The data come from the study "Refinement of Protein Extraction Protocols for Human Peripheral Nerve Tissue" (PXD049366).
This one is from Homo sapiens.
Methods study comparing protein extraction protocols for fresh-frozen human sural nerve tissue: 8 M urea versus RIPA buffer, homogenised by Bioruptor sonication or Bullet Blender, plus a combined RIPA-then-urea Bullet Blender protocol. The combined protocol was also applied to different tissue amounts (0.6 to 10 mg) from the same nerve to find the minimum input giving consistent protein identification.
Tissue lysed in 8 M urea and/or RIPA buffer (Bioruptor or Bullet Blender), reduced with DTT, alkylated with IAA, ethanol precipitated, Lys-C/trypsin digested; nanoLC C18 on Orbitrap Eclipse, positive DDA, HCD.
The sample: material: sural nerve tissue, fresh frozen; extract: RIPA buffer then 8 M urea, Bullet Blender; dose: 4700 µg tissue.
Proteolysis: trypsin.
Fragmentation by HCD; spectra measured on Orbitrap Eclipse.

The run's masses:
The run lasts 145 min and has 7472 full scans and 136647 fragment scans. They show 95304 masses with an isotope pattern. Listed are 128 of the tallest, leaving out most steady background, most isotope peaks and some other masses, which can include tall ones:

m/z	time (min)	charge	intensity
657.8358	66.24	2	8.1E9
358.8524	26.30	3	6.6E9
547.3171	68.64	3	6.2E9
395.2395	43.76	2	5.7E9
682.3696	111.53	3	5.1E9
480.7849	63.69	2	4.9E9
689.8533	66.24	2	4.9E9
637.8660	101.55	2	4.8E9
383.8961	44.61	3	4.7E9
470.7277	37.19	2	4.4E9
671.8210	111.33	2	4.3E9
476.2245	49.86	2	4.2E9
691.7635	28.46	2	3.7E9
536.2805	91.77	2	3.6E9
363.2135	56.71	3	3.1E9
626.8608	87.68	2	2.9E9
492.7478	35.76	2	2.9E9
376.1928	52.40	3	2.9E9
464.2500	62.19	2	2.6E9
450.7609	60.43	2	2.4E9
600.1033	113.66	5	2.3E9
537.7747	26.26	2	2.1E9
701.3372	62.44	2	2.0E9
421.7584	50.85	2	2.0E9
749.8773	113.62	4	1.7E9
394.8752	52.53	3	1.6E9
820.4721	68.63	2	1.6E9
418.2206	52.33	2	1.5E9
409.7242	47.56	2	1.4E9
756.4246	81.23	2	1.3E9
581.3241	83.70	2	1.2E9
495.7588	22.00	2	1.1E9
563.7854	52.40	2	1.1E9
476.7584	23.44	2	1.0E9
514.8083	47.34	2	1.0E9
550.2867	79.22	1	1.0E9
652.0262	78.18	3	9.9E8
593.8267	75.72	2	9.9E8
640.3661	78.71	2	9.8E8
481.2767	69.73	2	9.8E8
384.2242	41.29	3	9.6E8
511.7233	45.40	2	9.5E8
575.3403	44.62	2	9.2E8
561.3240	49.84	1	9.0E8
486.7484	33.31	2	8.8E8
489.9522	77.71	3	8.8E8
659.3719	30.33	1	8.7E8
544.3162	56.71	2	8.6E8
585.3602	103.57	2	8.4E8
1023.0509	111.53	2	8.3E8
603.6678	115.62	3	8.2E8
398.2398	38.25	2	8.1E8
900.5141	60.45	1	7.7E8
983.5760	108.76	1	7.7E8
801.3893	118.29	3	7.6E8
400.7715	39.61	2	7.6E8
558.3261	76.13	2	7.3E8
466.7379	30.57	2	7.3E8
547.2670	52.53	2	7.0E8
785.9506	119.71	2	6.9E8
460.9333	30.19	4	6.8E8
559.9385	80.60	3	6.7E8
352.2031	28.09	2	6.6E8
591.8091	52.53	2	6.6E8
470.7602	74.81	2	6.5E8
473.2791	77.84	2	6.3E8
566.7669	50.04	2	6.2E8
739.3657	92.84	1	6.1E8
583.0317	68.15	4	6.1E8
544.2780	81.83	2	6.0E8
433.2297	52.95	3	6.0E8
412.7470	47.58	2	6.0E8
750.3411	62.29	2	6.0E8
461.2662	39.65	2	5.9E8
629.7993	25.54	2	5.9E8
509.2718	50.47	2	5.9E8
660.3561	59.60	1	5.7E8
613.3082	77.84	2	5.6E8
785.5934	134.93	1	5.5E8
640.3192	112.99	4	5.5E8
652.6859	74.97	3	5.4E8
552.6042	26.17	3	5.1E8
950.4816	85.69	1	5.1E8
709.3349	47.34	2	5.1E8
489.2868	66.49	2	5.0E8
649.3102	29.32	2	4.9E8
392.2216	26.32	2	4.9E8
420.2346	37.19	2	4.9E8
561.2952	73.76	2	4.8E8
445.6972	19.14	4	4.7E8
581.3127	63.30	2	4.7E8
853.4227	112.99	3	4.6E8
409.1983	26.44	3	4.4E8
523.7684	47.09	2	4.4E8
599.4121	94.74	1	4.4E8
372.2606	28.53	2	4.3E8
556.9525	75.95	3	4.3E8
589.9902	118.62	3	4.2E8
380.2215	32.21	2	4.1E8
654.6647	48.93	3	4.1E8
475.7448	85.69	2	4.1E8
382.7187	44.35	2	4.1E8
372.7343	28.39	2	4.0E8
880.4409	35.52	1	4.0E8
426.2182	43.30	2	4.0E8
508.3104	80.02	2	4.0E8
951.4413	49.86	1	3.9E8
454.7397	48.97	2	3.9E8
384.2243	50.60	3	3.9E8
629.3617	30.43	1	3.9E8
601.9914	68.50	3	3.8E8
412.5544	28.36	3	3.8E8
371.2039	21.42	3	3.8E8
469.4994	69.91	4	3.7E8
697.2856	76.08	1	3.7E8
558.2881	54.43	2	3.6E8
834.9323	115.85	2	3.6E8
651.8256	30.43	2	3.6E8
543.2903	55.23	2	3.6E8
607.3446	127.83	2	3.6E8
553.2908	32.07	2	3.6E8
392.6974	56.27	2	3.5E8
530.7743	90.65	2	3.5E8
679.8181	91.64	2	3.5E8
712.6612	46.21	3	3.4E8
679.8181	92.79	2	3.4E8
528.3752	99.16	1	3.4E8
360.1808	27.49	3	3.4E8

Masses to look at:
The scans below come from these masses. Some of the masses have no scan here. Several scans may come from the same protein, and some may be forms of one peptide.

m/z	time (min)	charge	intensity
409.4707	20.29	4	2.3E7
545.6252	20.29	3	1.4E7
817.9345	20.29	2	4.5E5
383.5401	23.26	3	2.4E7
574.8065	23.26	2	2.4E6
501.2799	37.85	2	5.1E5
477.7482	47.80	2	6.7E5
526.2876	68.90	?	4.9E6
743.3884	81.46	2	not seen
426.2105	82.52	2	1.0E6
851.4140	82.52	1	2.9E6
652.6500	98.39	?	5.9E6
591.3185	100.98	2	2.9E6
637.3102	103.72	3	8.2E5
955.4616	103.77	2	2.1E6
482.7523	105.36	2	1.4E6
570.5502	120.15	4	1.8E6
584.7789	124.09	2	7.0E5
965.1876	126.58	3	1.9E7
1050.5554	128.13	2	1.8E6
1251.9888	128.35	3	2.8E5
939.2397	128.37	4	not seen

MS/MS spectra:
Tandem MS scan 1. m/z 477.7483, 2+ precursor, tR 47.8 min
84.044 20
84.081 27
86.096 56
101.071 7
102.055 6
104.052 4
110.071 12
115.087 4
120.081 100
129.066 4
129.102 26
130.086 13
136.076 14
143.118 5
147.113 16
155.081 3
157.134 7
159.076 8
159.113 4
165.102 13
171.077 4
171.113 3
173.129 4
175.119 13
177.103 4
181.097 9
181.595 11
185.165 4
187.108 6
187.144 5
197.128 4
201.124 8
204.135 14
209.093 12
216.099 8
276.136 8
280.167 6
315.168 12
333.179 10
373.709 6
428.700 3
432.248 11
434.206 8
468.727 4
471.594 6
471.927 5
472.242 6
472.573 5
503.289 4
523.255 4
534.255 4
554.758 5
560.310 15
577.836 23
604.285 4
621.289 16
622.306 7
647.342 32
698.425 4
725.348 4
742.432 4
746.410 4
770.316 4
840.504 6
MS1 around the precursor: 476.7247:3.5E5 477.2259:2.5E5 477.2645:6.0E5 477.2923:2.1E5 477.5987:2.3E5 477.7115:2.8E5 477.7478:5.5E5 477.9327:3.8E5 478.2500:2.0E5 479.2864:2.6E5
Peptide call: [-17.0265]-QPVSGAVEGK
Match probability: 99%
Annotation: 647.342 is y7, 84.081 is Imm-K-17, 129.102 is y1-18, 84.044 is a1, 147.113 is y1, 560.310 is y6, 204.135 is y2, 130.086 is y1-17, 209.093 is b2, 315.168 is y3-18, 432.248 is y4, 333.179 is y3, 181.097 is a2, 216.099 is internal SGA, 434.206 is b5-18, 101.071 is Imm-Q, 373.709 is y8^2+, 280.167 is a3, 187.108 is y2-17, 102.055 is Imm-E, 746.410 is y8, 503.289 is y5, 523.255 is b6

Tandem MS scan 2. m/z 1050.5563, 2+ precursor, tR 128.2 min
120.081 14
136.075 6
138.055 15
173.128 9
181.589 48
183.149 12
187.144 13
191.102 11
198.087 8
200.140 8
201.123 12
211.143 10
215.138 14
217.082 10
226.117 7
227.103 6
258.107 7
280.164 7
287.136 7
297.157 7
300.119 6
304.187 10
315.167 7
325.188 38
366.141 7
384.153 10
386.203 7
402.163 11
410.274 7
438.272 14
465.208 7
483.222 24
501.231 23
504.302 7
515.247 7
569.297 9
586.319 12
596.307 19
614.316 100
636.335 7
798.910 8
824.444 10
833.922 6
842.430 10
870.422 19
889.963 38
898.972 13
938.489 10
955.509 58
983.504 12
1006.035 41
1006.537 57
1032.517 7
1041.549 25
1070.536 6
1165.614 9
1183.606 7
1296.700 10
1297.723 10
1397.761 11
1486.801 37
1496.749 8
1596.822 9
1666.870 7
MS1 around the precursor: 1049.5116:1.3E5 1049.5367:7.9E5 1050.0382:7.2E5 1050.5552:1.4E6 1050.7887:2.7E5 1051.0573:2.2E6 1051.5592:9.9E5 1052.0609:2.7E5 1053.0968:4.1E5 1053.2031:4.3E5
Peptide call: VGSAADIPINISETDLSLLTA
Match probability: 90%
Annotation: 614.316 is b7, 325.188 is internal PIN, 1486.801 is y14, 1041.549 is p-18^2+, 483.222 is b6-18, 501.231 is b6, 596.307 is b7-18, 438.272 is internal IPIN, 586.319 is a7, 191.102 is y2, 304.187 is y3, 824.444 is b9, 938.489 is b10, 1596.822 is b16, 226.117 is b3-18, 315.167 is b4, 287.136 is internal GSAA, 386.203 is b5, 297.157 is b4-18, 258.107 is internal AAD, 504.302 is y5

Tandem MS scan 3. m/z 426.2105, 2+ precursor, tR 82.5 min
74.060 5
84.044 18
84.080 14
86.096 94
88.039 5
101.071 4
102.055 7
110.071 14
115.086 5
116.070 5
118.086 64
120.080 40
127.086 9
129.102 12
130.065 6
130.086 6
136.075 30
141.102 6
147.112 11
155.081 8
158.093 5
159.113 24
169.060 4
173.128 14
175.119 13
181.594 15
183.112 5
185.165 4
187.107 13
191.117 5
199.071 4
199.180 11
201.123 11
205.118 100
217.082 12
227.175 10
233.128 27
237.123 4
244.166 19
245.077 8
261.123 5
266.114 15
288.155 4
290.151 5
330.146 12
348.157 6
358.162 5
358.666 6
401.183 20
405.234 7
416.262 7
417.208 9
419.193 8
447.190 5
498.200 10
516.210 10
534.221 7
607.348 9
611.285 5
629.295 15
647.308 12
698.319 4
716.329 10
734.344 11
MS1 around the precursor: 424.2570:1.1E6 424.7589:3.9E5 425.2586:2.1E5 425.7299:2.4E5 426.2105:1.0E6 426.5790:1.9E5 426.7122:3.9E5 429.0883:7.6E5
Peptide call: EGPYSISV
Match probability: 95%
Annotation: 205.118 is y2, 86.096 is Imm-L/I, 118.086 is y1, 136.075 is Imm-Y, 233.128 is internal PY-28, 84.044 is Imm-E-18, 629.295 is b6-18, 266.114 is b3-18, 173.128 is internal SI-28, 187.107 is y2-18, 330.146 is internal PYS-18, 647.308 is b6, 734.344 is b7, 201.123 is internal SI, 716.329 is b7-18, 516.210 is b5-18, 127.086 is internal GP-28, 417.208 is p-18^2+, 419.193 is a4, 155.081 is internal GP, 102.055 is a1, 534.221 is b5, 405.234 is y4, 348.157 is internal PYS, 261.123 is internal PY, 183.112 is internal SI-18, 447.190 is b4, 288.155 is internal SIS, 169.060 is b2-18

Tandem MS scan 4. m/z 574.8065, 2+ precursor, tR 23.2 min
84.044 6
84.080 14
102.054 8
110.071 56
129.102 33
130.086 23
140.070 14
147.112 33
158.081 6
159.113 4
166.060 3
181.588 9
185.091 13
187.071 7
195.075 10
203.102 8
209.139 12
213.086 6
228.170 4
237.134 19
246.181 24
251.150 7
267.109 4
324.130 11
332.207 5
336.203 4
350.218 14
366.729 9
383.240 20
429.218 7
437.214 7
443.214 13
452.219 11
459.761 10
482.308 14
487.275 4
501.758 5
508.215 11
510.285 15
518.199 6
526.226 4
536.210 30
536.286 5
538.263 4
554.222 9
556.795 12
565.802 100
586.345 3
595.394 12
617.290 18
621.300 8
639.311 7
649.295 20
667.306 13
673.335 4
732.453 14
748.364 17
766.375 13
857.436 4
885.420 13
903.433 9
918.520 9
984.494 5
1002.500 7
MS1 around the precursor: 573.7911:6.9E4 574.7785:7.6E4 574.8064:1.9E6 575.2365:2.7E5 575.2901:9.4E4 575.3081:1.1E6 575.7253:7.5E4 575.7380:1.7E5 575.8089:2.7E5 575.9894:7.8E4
Peptide call: ETGEHLVHVK
Match probability: 99%
Annotation: 565.802 is p-18^2+, 110.071 is Imm-H, 129.102 is y1-18, 147.112 is y1, 536.210 is b5-18, 246.181 is y2, 130.086 is y1-17, 383.240 is y3, 649.295 is b6-18, 237.134 is internal VH, 748.364 is b7-18, 510.285 is y9^2+, 732.453 is y6, 482.308 is y4, 350.218 is internal HLV, 84.080 is Imm-K-17, 766.375 is b7, 667.306 is b6, 443.214 is b8-18^2+, 885.420 is b8-18, 209.139 is internal VH-28, 595.394 is y5, 324.130 is internal GEH, 452.219 is b8^2+, 459.761 is y8^2+, 918.520 is y8, 903.433 is b8, 554.222 is b5, 366.729 is y6^2+, 102.054 is a1, 203.102 is a2, 437.214 is internal GEHL, 187.071 is internal GE, 251.150 is internal HL, 1002.500 is b9, 639.311 is a6, 84.044 is Imm-E-18, 213.086 is b2-18, 984.494 is b9-18, 501.758 is b9^2+, 487.275 is internal HLVH, 336.203 is internal VHV, 228.170 is y2-18, 267.109 is internal EH, 526.226 is a5

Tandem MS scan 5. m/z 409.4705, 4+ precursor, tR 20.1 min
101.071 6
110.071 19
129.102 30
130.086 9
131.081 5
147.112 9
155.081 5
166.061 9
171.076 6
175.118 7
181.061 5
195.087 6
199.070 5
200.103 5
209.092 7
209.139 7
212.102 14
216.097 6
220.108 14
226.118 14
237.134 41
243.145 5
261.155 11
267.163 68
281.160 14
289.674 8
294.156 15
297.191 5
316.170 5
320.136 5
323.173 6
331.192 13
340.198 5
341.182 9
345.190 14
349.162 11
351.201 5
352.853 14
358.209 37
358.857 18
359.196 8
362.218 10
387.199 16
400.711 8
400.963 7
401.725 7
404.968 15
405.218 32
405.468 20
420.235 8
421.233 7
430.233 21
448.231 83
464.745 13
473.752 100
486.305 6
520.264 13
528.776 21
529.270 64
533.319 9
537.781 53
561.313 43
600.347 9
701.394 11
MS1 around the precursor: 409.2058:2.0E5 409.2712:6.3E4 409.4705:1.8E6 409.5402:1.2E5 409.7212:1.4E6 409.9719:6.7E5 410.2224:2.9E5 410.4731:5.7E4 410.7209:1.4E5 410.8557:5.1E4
Peptide call: VHGPGIQSGTTNKPNK
Match probability: 99%
Annotation: 473.752 is y9^2+, 448.231 is b5, 529.270 is y10-17^2+, 537.781 is y10^2+, 561.313 is b6, 237.134 is b2, 358.209 is y3, 405.218 is p-17^4+, 129.102 is y1-18, 528.776 is y10-18^2+, 430.233 is y8^2+, 405.468 is p-17^4+ iso1, 110.071 is Imm-H, 358.857 is y10^3+, 294.156 is b3, 404.968 is p-18^4+, 212.102 is internal PN, 281.160 is b6^2+, 345.190 is b7^2+, 464.745 is y9-18^2+, 349.162 is internal HGPG, 701.394 is y6, 261.155 is y2, 341.182 is y3-17, 533.319 is a6, 147.112 is y1, 130.086 is y1-17, 600.347 is y5, 420.235 is a5, 401.725 is y7^2+, 421.233 is y8-18^2+, 209.139 is a2, 486.305 is y4, 216.097 is internal QS, 195.087 is internal HG, 101.071 is Imm-Q, 351.201 is y6^2+, 340.198 is y3-18, 155.081 is internal GP, 131.081 is y2^2+, 243.145 is y2-18, 316.170 is y9^3+

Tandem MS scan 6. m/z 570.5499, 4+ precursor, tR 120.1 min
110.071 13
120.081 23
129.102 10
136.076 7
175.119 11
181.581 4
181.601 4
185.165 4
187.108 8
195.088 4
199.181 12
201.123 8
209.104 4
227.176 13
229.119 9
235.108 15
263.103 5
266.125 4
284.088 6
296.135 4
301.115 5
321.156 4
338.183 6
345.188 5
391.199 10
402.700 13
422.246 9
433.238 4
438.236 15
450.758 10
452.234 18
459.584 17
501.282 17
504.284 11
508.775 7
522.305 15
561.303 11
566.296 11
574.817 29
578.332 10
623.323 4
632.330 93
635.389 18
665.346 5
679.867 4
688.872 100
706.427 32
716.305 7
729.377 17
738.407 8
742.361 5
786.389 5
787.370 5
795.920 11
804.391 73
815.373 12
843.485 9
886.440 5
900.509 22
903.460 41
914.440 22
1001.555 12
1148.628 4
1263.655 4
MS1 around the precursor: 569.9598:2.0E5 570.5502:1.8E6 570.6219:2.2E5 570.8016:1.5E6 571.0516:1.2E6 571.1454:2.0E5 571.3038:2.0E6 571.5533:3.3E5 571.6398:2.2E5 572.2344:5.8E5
Peptide call: KFDLGQDVIDFTGHALALYR
Match probability: 99%
Annotation: 688.872 is y12^2+, 632.330 is y11^2+, 804.391 is b7, 903.460 is b8, 706.427 is y6, 574.817 is y10^2+, 120.081 is Imm-F, 900.509 is y8, 452.234 is b8^2+, 635.389 is y5, 501.282 is y9^2+, 459.584 is y12^3+, 235.108 is internal FD-28, 522.305 is y4, 402.700 is b7^2+, 110.071 is Imm-H, 1001.555 is y9, 795.920 is y14^2+, 561.303 is b5, 175.119 is y1, 504.284 is b4, 450.758 is y8^2+, 391.199 is b3, 229.119 is internal DL, 843.485 is y7, 422.246 is y7^2+, 201.123 is internal DL-28, 738.407 is y13^2+, 136.076 is Imm-Y, 508.775 is b9^2+, 338.183 is y2, 301.115 is internal GQD, 886.440 is b8-17, 345.188 is b6^2+, 263.103 is internal FD, 679.867 is y12-18^2+, 296.135 is internal TGH, 321.156 is y2-17, 195.088 is internal GH, 1148.628 is y10, 623.323 is y11-18^2+, 209.104 is internal HA, 1263.655 is y11, 266.125 is internal GHA

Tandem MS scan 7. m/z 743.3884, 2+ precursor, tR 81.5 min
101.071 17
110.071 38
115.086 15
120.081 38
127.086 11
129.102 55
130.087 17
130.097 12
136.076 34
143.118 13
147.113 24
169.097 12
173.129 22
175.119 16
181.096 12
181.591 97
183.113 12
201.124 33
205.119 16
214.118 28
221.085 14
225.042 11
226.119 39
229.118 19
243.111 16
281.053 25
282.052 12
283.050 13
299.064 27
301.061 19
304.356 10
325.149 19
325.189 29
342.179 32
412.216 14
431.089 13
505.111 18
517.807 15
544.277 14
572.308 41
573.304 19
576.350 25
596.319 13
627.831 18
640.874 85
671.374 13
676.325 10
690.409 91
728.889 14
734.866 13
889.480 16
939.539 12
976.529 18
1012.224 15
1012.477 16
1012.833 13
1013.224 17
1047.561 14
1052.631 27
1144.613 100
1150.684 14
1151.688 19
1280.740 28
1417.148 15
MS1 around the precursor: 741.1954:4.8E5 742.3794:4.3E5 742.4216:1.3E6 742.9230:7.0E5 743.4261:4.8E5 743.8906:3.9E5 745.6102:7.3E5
Peptide call: VNQPASFAVSLN[-17.0265]GAK
Match probability: 65%
Also possible: another sequence or form 35%
Annotation: 1144.613 is y12, 129.102 is y1-18, 572.308 is y6, 120.081 is Imm-F, 201.124 is y2-17, 342.179 is b3, 214.118 is b2, 147.113 is y1, 325.149 is b3-17, 573.304 is internal PASFAV, 627.831 is y13-18^2+, 976.529 is y10, 130.087 is y1-17, 101.071 is Imm-Q, 889.480 is y9, 1047.561 is y11, 734.866 is p-17^2+, 671.374 is y7

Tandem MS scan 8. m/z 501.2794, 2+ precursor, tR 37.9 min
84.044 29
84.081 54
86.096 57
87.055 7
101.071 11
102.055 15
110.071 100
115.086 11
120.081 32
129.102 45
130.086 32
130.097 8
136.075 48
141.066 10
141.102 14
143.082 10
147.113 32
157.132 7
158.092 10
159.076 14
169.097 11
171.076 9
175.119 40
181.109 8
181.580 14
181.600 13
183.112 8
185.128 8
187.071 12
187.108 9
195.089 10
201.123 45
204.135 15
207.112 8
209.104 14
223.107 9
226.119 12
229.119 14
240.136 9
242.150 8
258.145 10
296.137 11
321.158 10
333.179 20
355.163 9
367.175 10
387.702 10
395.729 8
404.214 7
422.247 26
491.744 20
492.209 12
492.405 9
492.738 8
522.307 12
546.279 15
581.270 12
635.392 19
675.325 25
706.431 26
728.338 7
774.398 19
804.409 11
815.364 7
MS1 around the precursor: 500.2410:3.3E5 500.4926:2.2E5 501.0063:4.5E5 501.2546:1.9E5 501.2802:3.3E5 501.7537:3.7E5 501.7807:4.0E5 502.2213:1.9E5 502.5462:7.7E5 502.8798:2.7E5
Compared with scan 6, this peptide measures about 1277.63 Da lighter. Shared peaks include scan 6's y1, y4, y5, y6 and y7^2+.
Peptide call: TGHALALYR
Match probability: 99%
Annotation: 110.071 is Imm-H, 86.096 is Imm-L/I, 136.075 is Imm-Y, 175.119 is y1, 706.431 is y6, 422.247 is y7^2+, 635.392 is y5, 159.076 is b2, 522.307 is y4, 296.137 is b3, 367.175 is b4, 141.066 is b2-18, 321.158 is y2-17, 158.092 is y1-17

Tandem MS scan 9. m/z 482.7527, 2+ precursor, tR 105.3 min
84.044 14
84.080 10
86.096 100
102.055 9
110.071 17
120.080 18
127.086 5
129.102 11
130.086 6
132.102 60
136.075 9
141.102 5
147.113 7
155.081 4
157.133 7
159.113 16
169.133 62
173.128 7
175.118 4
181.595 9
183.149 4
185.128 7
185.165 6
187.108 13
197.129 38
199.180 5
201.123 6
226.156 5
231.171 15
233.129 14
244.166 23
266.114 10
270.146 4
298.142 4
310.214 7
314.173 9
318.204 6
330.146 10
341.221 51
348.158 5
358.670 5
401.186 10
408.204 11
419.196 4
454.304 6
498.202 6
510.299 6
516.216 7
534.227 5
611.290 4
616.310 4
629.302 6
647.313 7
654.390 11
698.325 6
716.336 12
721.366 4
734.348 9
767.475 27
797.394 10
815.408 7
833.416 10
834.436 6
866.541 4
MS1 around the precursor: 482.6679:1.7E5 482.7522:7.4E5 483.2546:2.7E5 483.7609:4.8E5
Relative to scan 3, this peptide measures about 113.08 Da heavier. The peaks in common include that scan's b5, b6 and b7. Moved by the same mass: scan 3's y1 to 231.171 (y2 here), y2 to 318.204 (y3 here).
Peptide call: EGPYSISVL
Match probability: 95%
Annotation: 86.096 is Imm-L/I, 132.102 is y1, 231.171 is y2, 716.336 is b7-18, 833.416 is b8, 266.114 is b3-18, 136.075 is Imm-Y, 102.055 is a1, 734.348 is b7, 647.313 is b6, 815.408 is b8-18, 516.216 is b5-18, 318.204 is y3, 629.302 is b6-18, 348.158 is internal PYS, 534.227 is b5

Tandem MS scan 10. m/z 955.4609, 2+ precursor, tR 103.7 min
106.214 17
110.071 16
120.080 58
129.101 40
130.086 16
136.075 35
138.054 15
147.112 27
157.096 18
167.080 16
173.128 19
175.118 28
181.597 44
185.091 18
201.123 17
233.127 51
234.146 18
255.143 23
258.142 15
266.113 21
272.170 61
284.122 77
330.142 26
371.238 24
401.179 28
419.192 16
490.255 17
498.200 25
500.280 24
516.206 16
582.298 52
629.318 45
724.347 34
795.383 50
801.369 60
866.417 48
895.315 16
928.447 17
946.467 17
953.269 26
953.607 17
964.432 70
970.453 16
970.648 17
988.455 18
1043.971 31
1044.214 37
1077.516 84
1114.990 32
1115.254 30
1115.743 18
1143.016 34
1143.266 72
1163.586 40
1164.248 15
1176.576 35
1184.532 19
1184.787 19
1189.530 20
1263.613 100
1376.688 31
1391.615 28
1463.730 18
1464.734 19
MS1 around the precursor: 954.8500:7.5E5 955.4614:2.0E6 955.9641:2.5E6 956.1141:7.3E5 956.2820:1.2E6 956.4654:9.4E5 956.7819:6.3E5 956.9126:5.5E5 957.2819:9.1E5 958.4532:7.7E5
Compared with scan 9, the neutral mass is about 945.42 Da heavier. Shifted by that mass: scan 9's y1 to 1077.516 (y9 here), y2 to 1176.576 (y10 here), y3 to 1263.613 (y11 here).
Peptide call: EGPYSISVLYGDEEVPR
Match probability: 99%
Annotation: 1263.613 is y11, 1077.516 is y9, 284.122 is b3, 964.432 is y8, 272.170 is y2, 801.369 is y7, 629.318 is y5, 1176.576 is y10, 136.075 is Imm-Y, 1376.688 is y12, 175.118 is y1, 371.238 is y3, 500.280 is y4, 255.143 is y2-17, 266.113 is b3-18, 1464.734 is y13 iso1, 1463.730 is y13, 516.206 is b5-18

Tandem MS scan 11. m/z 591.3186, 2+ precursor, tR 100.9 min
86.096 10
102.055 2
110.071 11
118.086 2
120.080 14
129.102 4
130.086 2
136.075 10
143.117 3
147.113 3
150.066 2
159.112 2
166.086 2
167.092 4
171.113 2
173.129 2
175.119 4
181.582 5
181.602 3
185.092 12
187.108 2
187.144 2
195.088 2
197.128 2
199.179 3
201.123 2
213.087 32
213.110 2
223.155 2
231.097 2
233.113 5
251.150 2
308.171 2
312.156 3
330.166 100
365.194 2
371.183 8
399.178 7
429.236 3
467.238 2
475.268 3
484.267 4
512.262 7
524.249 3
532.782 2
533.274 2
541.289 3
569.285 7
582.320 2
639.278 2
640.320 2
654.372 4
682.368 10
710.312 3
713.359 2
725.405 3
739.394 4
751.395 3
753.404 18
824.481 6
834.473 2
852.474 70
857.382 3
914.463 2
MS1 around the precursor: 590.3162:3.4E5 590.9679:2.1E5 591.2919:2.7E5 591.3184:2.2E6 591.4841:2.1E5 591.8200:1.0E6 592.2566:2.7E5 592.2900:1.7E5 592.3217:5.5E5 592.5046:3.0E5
Peptide call: GFGHIGIAVPDV
Match probability: 99%
Annotation: 330.166 is y3, 852.474 is b9, 213.087 is internal PD, 753.404 is b8, 120.080 is Imm-F, 185.092 is internal PD-28, 110.071 is Imm-H, 86.096 is Imm-L/I, 682.368 is b7, 371.183 is a4, 399.178 is b4, 569.285 is b6, 512.262 is b5, 824.481 is a9, 233.113 is y2, 484.267 is a5, 167.092 is internal GH-28, 654.372 is a7, 725.405 is a8, 541.289 is a6, 312.156 is y3-18, 429.236 is y4, 475.268 is b10^2+, 143.117 is internal IG-28, 582.320 is p-18^2+, 251.150 is internal HI, 365.194 is internal GHIG, 308.171 is internal GHI, 223.155 is internal HI-28, 171.113 is internal IG, 195.088 is internal GH, 118.086 is y1, 197.128 is internal VP, 532.782 is b11^2+

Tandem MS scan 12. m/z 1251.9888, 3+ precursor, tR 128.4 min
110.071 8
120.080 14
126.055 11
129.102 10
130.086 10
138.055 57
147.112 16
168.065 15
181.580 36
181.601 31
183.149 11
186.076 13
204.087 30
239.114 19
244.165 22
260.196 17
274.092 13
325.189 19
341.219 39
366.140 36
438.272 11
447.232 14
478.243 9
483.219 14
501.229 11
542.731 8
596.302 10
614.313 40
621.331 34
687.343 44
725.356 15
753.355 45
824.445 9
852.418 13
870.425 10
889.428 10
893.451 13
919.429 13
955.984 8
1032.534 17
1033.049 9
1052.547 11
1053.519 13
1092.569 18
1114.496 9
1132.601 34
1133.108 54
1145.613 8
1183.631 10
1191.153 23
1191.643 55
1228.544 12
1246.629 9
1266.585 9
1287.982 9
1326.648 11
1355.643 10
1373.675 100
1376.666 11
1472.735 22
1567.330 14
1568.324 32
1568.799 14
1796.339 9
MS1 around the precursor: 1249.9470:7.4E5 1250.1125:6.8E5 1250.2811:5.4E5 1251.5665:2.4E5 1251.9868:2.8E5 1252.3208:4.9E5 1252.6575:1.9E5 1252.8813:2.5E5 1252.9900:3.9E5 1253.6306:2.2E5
Peptide call: VGSAADIPINISETDLSLLTATVVPPSGREEPC[+47.9847]LLK
Match probability: 40%
Also possible: another sequence or form 60%
Annotation: 1373.675 is y12, 687.343 is y12^2+, 614.313 is b7, 341.219 is internal INI, 621.331 is y5, 1472.735 is y13, 325.189 is internal PIN, 260.196 is y2, 147.112 is y1, 1567.330 is b31^2+, 483.219 is b6-18, 501.229 is b6, 438.272 is internal IPIN, 130.086 is y1-17, 1355.643 is y12-18, 596.302 is b7-18, 129.102 is a2, 824.445 is b9

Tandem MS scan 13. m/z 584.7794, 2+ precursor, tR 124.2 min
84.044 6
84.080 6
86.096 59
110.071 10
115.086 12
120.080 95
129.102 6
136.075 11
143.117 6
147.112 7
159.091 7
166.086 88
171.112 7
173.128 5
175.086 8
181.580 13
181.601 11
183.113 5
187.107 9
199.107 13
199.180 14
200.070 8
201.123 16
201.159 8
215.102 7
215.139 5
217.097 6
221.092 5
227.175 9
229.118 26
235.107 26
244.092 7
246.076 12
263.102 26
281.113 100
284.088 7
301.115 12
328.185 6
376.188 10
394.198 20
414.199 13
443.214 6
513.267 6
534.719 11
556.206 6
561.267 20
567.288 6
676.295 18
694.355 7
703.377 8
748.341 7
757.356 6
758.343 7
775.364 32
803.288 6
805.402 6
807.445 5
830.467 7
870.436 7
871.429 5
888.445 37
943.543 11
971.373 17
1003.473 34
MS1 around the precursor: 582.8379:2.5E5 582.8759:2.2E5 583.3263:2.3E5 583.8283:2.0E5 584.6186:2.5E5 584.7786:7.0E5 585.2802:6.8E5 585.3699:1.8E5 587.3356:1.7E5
Peptide call: FDLGQDVIDF
Match probability: 99%
Annotation: 281.113 is y2, 120.080 is Imm-F, 166.086 is y1, 86.096 is Imm-L/I, 888.445 is b8, 1003.473 is b9, 775.364 is b7, 229.118 is internal DL, 235.107 is a2, 263.102 is b2, 394.198 is y3, 561.267 is b5, 676.295 is b6, 201.123 is internal DL-28, 414.199 is internal DLGQ, 301.115 is internal GQD, 376.188 is b3, 187.107 is internal DV-28, 215.102 is internal DV, 171.112 is internal LG, 244.092 is internal QD, 870.436 is b8-18, 758.343 is b7-17, 143.117 is internal LG-28, 84.044 is Imm-Q-17, 328.185 is internal DVI, 757.356 is b7-18, 443.214 is internal DVID

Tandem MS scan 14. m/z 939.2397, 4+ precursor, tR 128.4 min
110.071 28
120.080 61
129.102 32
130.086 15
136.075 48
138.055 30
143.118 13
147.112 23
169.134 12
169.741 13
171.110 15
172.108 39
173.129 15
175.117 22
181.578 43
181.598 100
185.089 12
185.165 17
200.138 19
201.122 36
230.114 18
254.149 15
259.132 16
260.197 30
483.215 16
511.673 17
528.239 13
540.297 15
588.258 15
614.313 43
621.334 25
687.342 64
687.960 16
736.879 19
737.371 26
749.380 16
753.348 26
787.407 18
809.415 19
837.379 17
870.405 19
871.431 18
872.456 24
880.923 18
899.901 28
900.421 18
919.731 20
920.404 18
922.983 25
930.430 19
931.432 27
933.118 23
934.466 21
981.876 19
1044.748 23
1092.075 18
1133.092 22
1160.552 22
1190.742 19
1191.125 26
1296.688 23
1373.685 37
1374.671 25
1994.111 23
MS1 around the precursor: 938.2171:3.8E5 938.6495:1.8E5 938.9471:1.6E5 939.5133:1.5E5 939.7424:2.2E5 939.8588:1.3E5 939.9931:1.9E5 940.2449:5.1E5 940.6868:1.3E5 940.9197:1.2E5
Peptide call: VGSAADIPINISETDLSLLTATVVPPSGREEPC[+47.9847]LLK
Match probability: 35%
Also possible: another sequence or form 65%
Annotation: 687.342 is y12^2+, 614.313 is b7, 1373.685 is y12, 129.102 is a2, 260.197 is y2, 621.334 is y5, 922.983 is y17^2+, 872.456 is y16^2+, 147.112 is y1, 736.879 is y13^2+, 230.114 is internal SAA, 483.215 is b6-18, 130.086 is y1-17

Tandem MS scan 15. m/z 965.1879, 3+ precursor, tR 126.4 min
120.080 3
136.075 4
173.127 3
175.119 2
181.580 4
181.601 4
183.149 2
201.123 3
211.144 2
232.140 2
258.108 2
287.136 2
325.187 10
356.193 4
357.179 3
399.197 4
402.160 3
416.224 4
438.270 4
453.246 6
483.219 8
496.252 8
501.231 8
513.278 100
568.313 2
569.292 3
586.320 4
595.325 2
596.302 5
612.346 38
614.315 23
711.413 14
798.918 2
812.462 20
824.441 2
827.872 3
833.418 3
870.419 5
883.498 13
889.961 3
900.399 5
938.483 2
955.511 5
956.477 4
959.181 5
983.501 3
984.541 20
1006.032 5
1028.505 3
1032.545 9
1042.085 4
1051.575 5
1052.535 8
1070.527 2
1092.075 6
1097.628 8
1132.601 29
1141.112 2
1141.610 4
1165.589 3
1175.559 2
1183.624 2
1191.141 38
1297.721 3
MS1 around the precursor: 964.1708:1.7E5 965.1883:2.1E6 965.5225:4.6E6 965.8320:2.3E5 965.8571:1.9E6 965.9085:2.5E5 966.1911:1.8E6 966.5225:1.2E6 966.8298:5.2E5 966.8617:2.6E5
Compared with scan 2, this peptide measures about 793.44 Da heavier. Recurring here: scan 2's b6, b7, b9 and b10. Shifted by that mass: scan 2's y2 to 984.541 (y10 here), y3 to 1097.628 (y11 here).
Peptide call: VGSAADIPINISETDLSLLTATVVPPSGR
Match probability: 99%
Annotation: 513.278 is y5, 612.346 is y6, 614.315 is b7, 812.462 is y8, 984.541 is y10, 711.413 is y7, 883.498 is y9, 325.187 is internal PIN, 501.231 is b6, 496.252 is y5-17, 1097.628 is y11, 483.219 is b6-18, 596.302 is b7-18, 1051.575 is b11, 959.181 is p-18^3+, 416.224 is y4, 586.320 is a7, 438.270 is internal IPIN, 399.197 is y4-17, 201.123 is internal IS, 173.127 is internal IS-28, 824.441 is b9, 211.144 is internal IP, 183.149 is internal IP-28, 287.136 is internal GSAA, 258.108 is internal AAD, 938.483 is b10, 232.140 is y2, 175.119 is y1, 595.325 is y6-17

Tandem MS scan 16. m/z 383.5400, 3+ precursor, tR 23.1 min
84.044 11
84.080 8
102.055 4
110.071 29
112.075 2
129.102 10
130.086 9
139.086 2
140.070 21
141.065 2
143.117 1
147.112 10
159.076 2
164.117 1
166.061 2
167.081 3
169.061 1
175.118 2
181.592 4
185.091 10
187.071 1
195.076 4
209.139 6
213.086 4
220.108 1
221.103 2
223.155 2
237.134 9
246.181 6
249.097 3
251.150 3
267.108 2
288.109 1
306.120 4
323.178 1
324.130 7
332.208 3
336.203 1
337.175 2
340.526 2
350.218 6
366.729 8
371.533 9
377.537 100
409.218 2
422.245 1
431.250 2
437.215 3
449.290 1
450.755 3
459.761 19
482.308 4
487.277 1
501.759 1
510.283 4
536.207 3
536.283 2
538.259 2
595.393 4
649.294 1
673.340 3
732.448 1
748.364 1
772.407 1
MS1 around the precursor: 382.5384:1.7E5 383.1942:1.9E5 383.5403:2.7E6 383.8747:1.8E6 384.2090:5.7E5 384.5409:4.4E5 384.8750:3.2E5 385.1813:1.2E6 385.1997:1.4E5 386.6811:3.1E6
Same neutral mass as scan 4, at another charge and at about the same time. The peaks in common include scan 4's y1, y2, y4, y5, y6, y6^2+, y8^2+ and y9^2+.
Peptide call: ETGEHLVHVK
Match probability: 99%
Annotation: 377.537 is p-18^3+, 110.071 is Imm-H, 459.761 is y8^2+, 84.044 is Imm-E-18, 147.112 is y1, 129.102 is y1-18, 130.086 is y1-17, 237.134 is internal VH, 84.080 is Imm-K-17, 366.729 is y6^2+, 324.130 is internal GEH, 209.139 is internal VH-28, 350.218 is internal HLV, 246.181 is y2, 595.393 is y5, 213.086 is b2-18, 510.283 is y9^2+, 306.120 is internal GEH-18, 482.308 is y4, 102.055 is a1, 249.097 is internal EH-18, 437.215 is internal GEHL, 450.755 is y8-18^2+, 536.207 is b5-18, 251.150 is internal HL, 159.076 is internal TG, 223.155 is internal HL-28, 267.108 is internal EH, 340.526 is y9^3+, 141.065 is internal TG-18, 431.250 is y7^2+, 187.071 is internal GE, 422.245 is y7-18^2+, 732.448 is y6, 336.203 is internal VHV, 748.364 is b7-18, 449.290 is internal LVHV, 649.294 is b6-18, 487.277 is internal HLVH, 169.061 is internal GE-18

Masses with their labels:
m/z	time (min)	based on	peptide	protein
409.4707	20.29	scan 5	VHGPGIQSGTTNKPNK	FLNA
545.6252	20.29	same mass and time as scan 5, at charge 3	VHGPGIQSGTTNKPNK	FLNA
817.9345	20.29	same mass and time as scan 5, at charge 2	VHGPGIQSGTTNKPNK	FLNA
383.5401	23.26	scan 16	ETGEHLVHVK	FLNA
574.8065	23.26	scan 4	ETGEHLVHVK	FLNA
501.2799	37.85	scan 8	TGHALALYR	GDI2 (or a close relative)
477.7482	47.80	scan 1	[-17.0265]-QPVSGAVEGK	CAVIN2
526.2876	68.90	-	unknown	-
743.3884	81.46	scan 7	VNQPASFAVSLN[-17.0265]GAK (uncertain)	FLNA, if the peptide is right
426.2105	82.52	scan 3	EGPYSISV	FLNA
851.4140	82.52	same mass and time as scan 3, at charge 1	EGPYSISV	FLNA
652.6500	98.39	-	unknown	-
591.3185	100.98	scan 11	GFGHIGIAVPDV	GLO1
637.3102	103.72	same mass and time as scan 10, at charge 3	EGPYSISVLYGDEEVPR	FLNA
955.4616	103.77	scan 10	EGPYSISVLYGDEEVPR	FLNA
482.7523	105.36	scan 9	EGPYSISVL	FLNA
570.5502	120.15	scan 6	KFDLGQDVIDFTGHALALYR	GDI2 (or a close relative)
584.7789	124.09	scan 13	FDLGQDVIDF	GDI2 (or a close relative)
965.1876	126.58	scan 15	VGSAADIPINISETDLSLLTATVVPPSGR	FLNA
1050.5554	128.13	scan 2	VGSAADIPINISETDLSLLTA	FLNA
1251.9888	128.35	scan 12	VGSAADIPINISETDLSLLTATVVPPSGREEPC[+47.9847]LLK (only a guess)	FLNA, if the peptide is right
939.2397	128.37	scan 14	VGSAADIPINISETDLSLLTATVVPPSGREEPC[+47.9847]LLK (only a guess)	FLNA, if the peptide is right

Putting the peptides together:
- Scans 2, 3, 4, 5, 9, 10, 15 and 16: 7 peptides of Filamin-A (FLNA, P21333). These scans cover residues 1360-1375, 1516-1532, 1965-1993 and 2015-2024 of its 2647 residues. Scans 7, 12 and 14 may belong here too.
- Scans 6, 8 and 13: 3 peptides of Rab GDP dissociation inhibitor beta (GDI2, P50395). These scans cover residues 174-193 of its 445 residues. Each could also come from a close relative.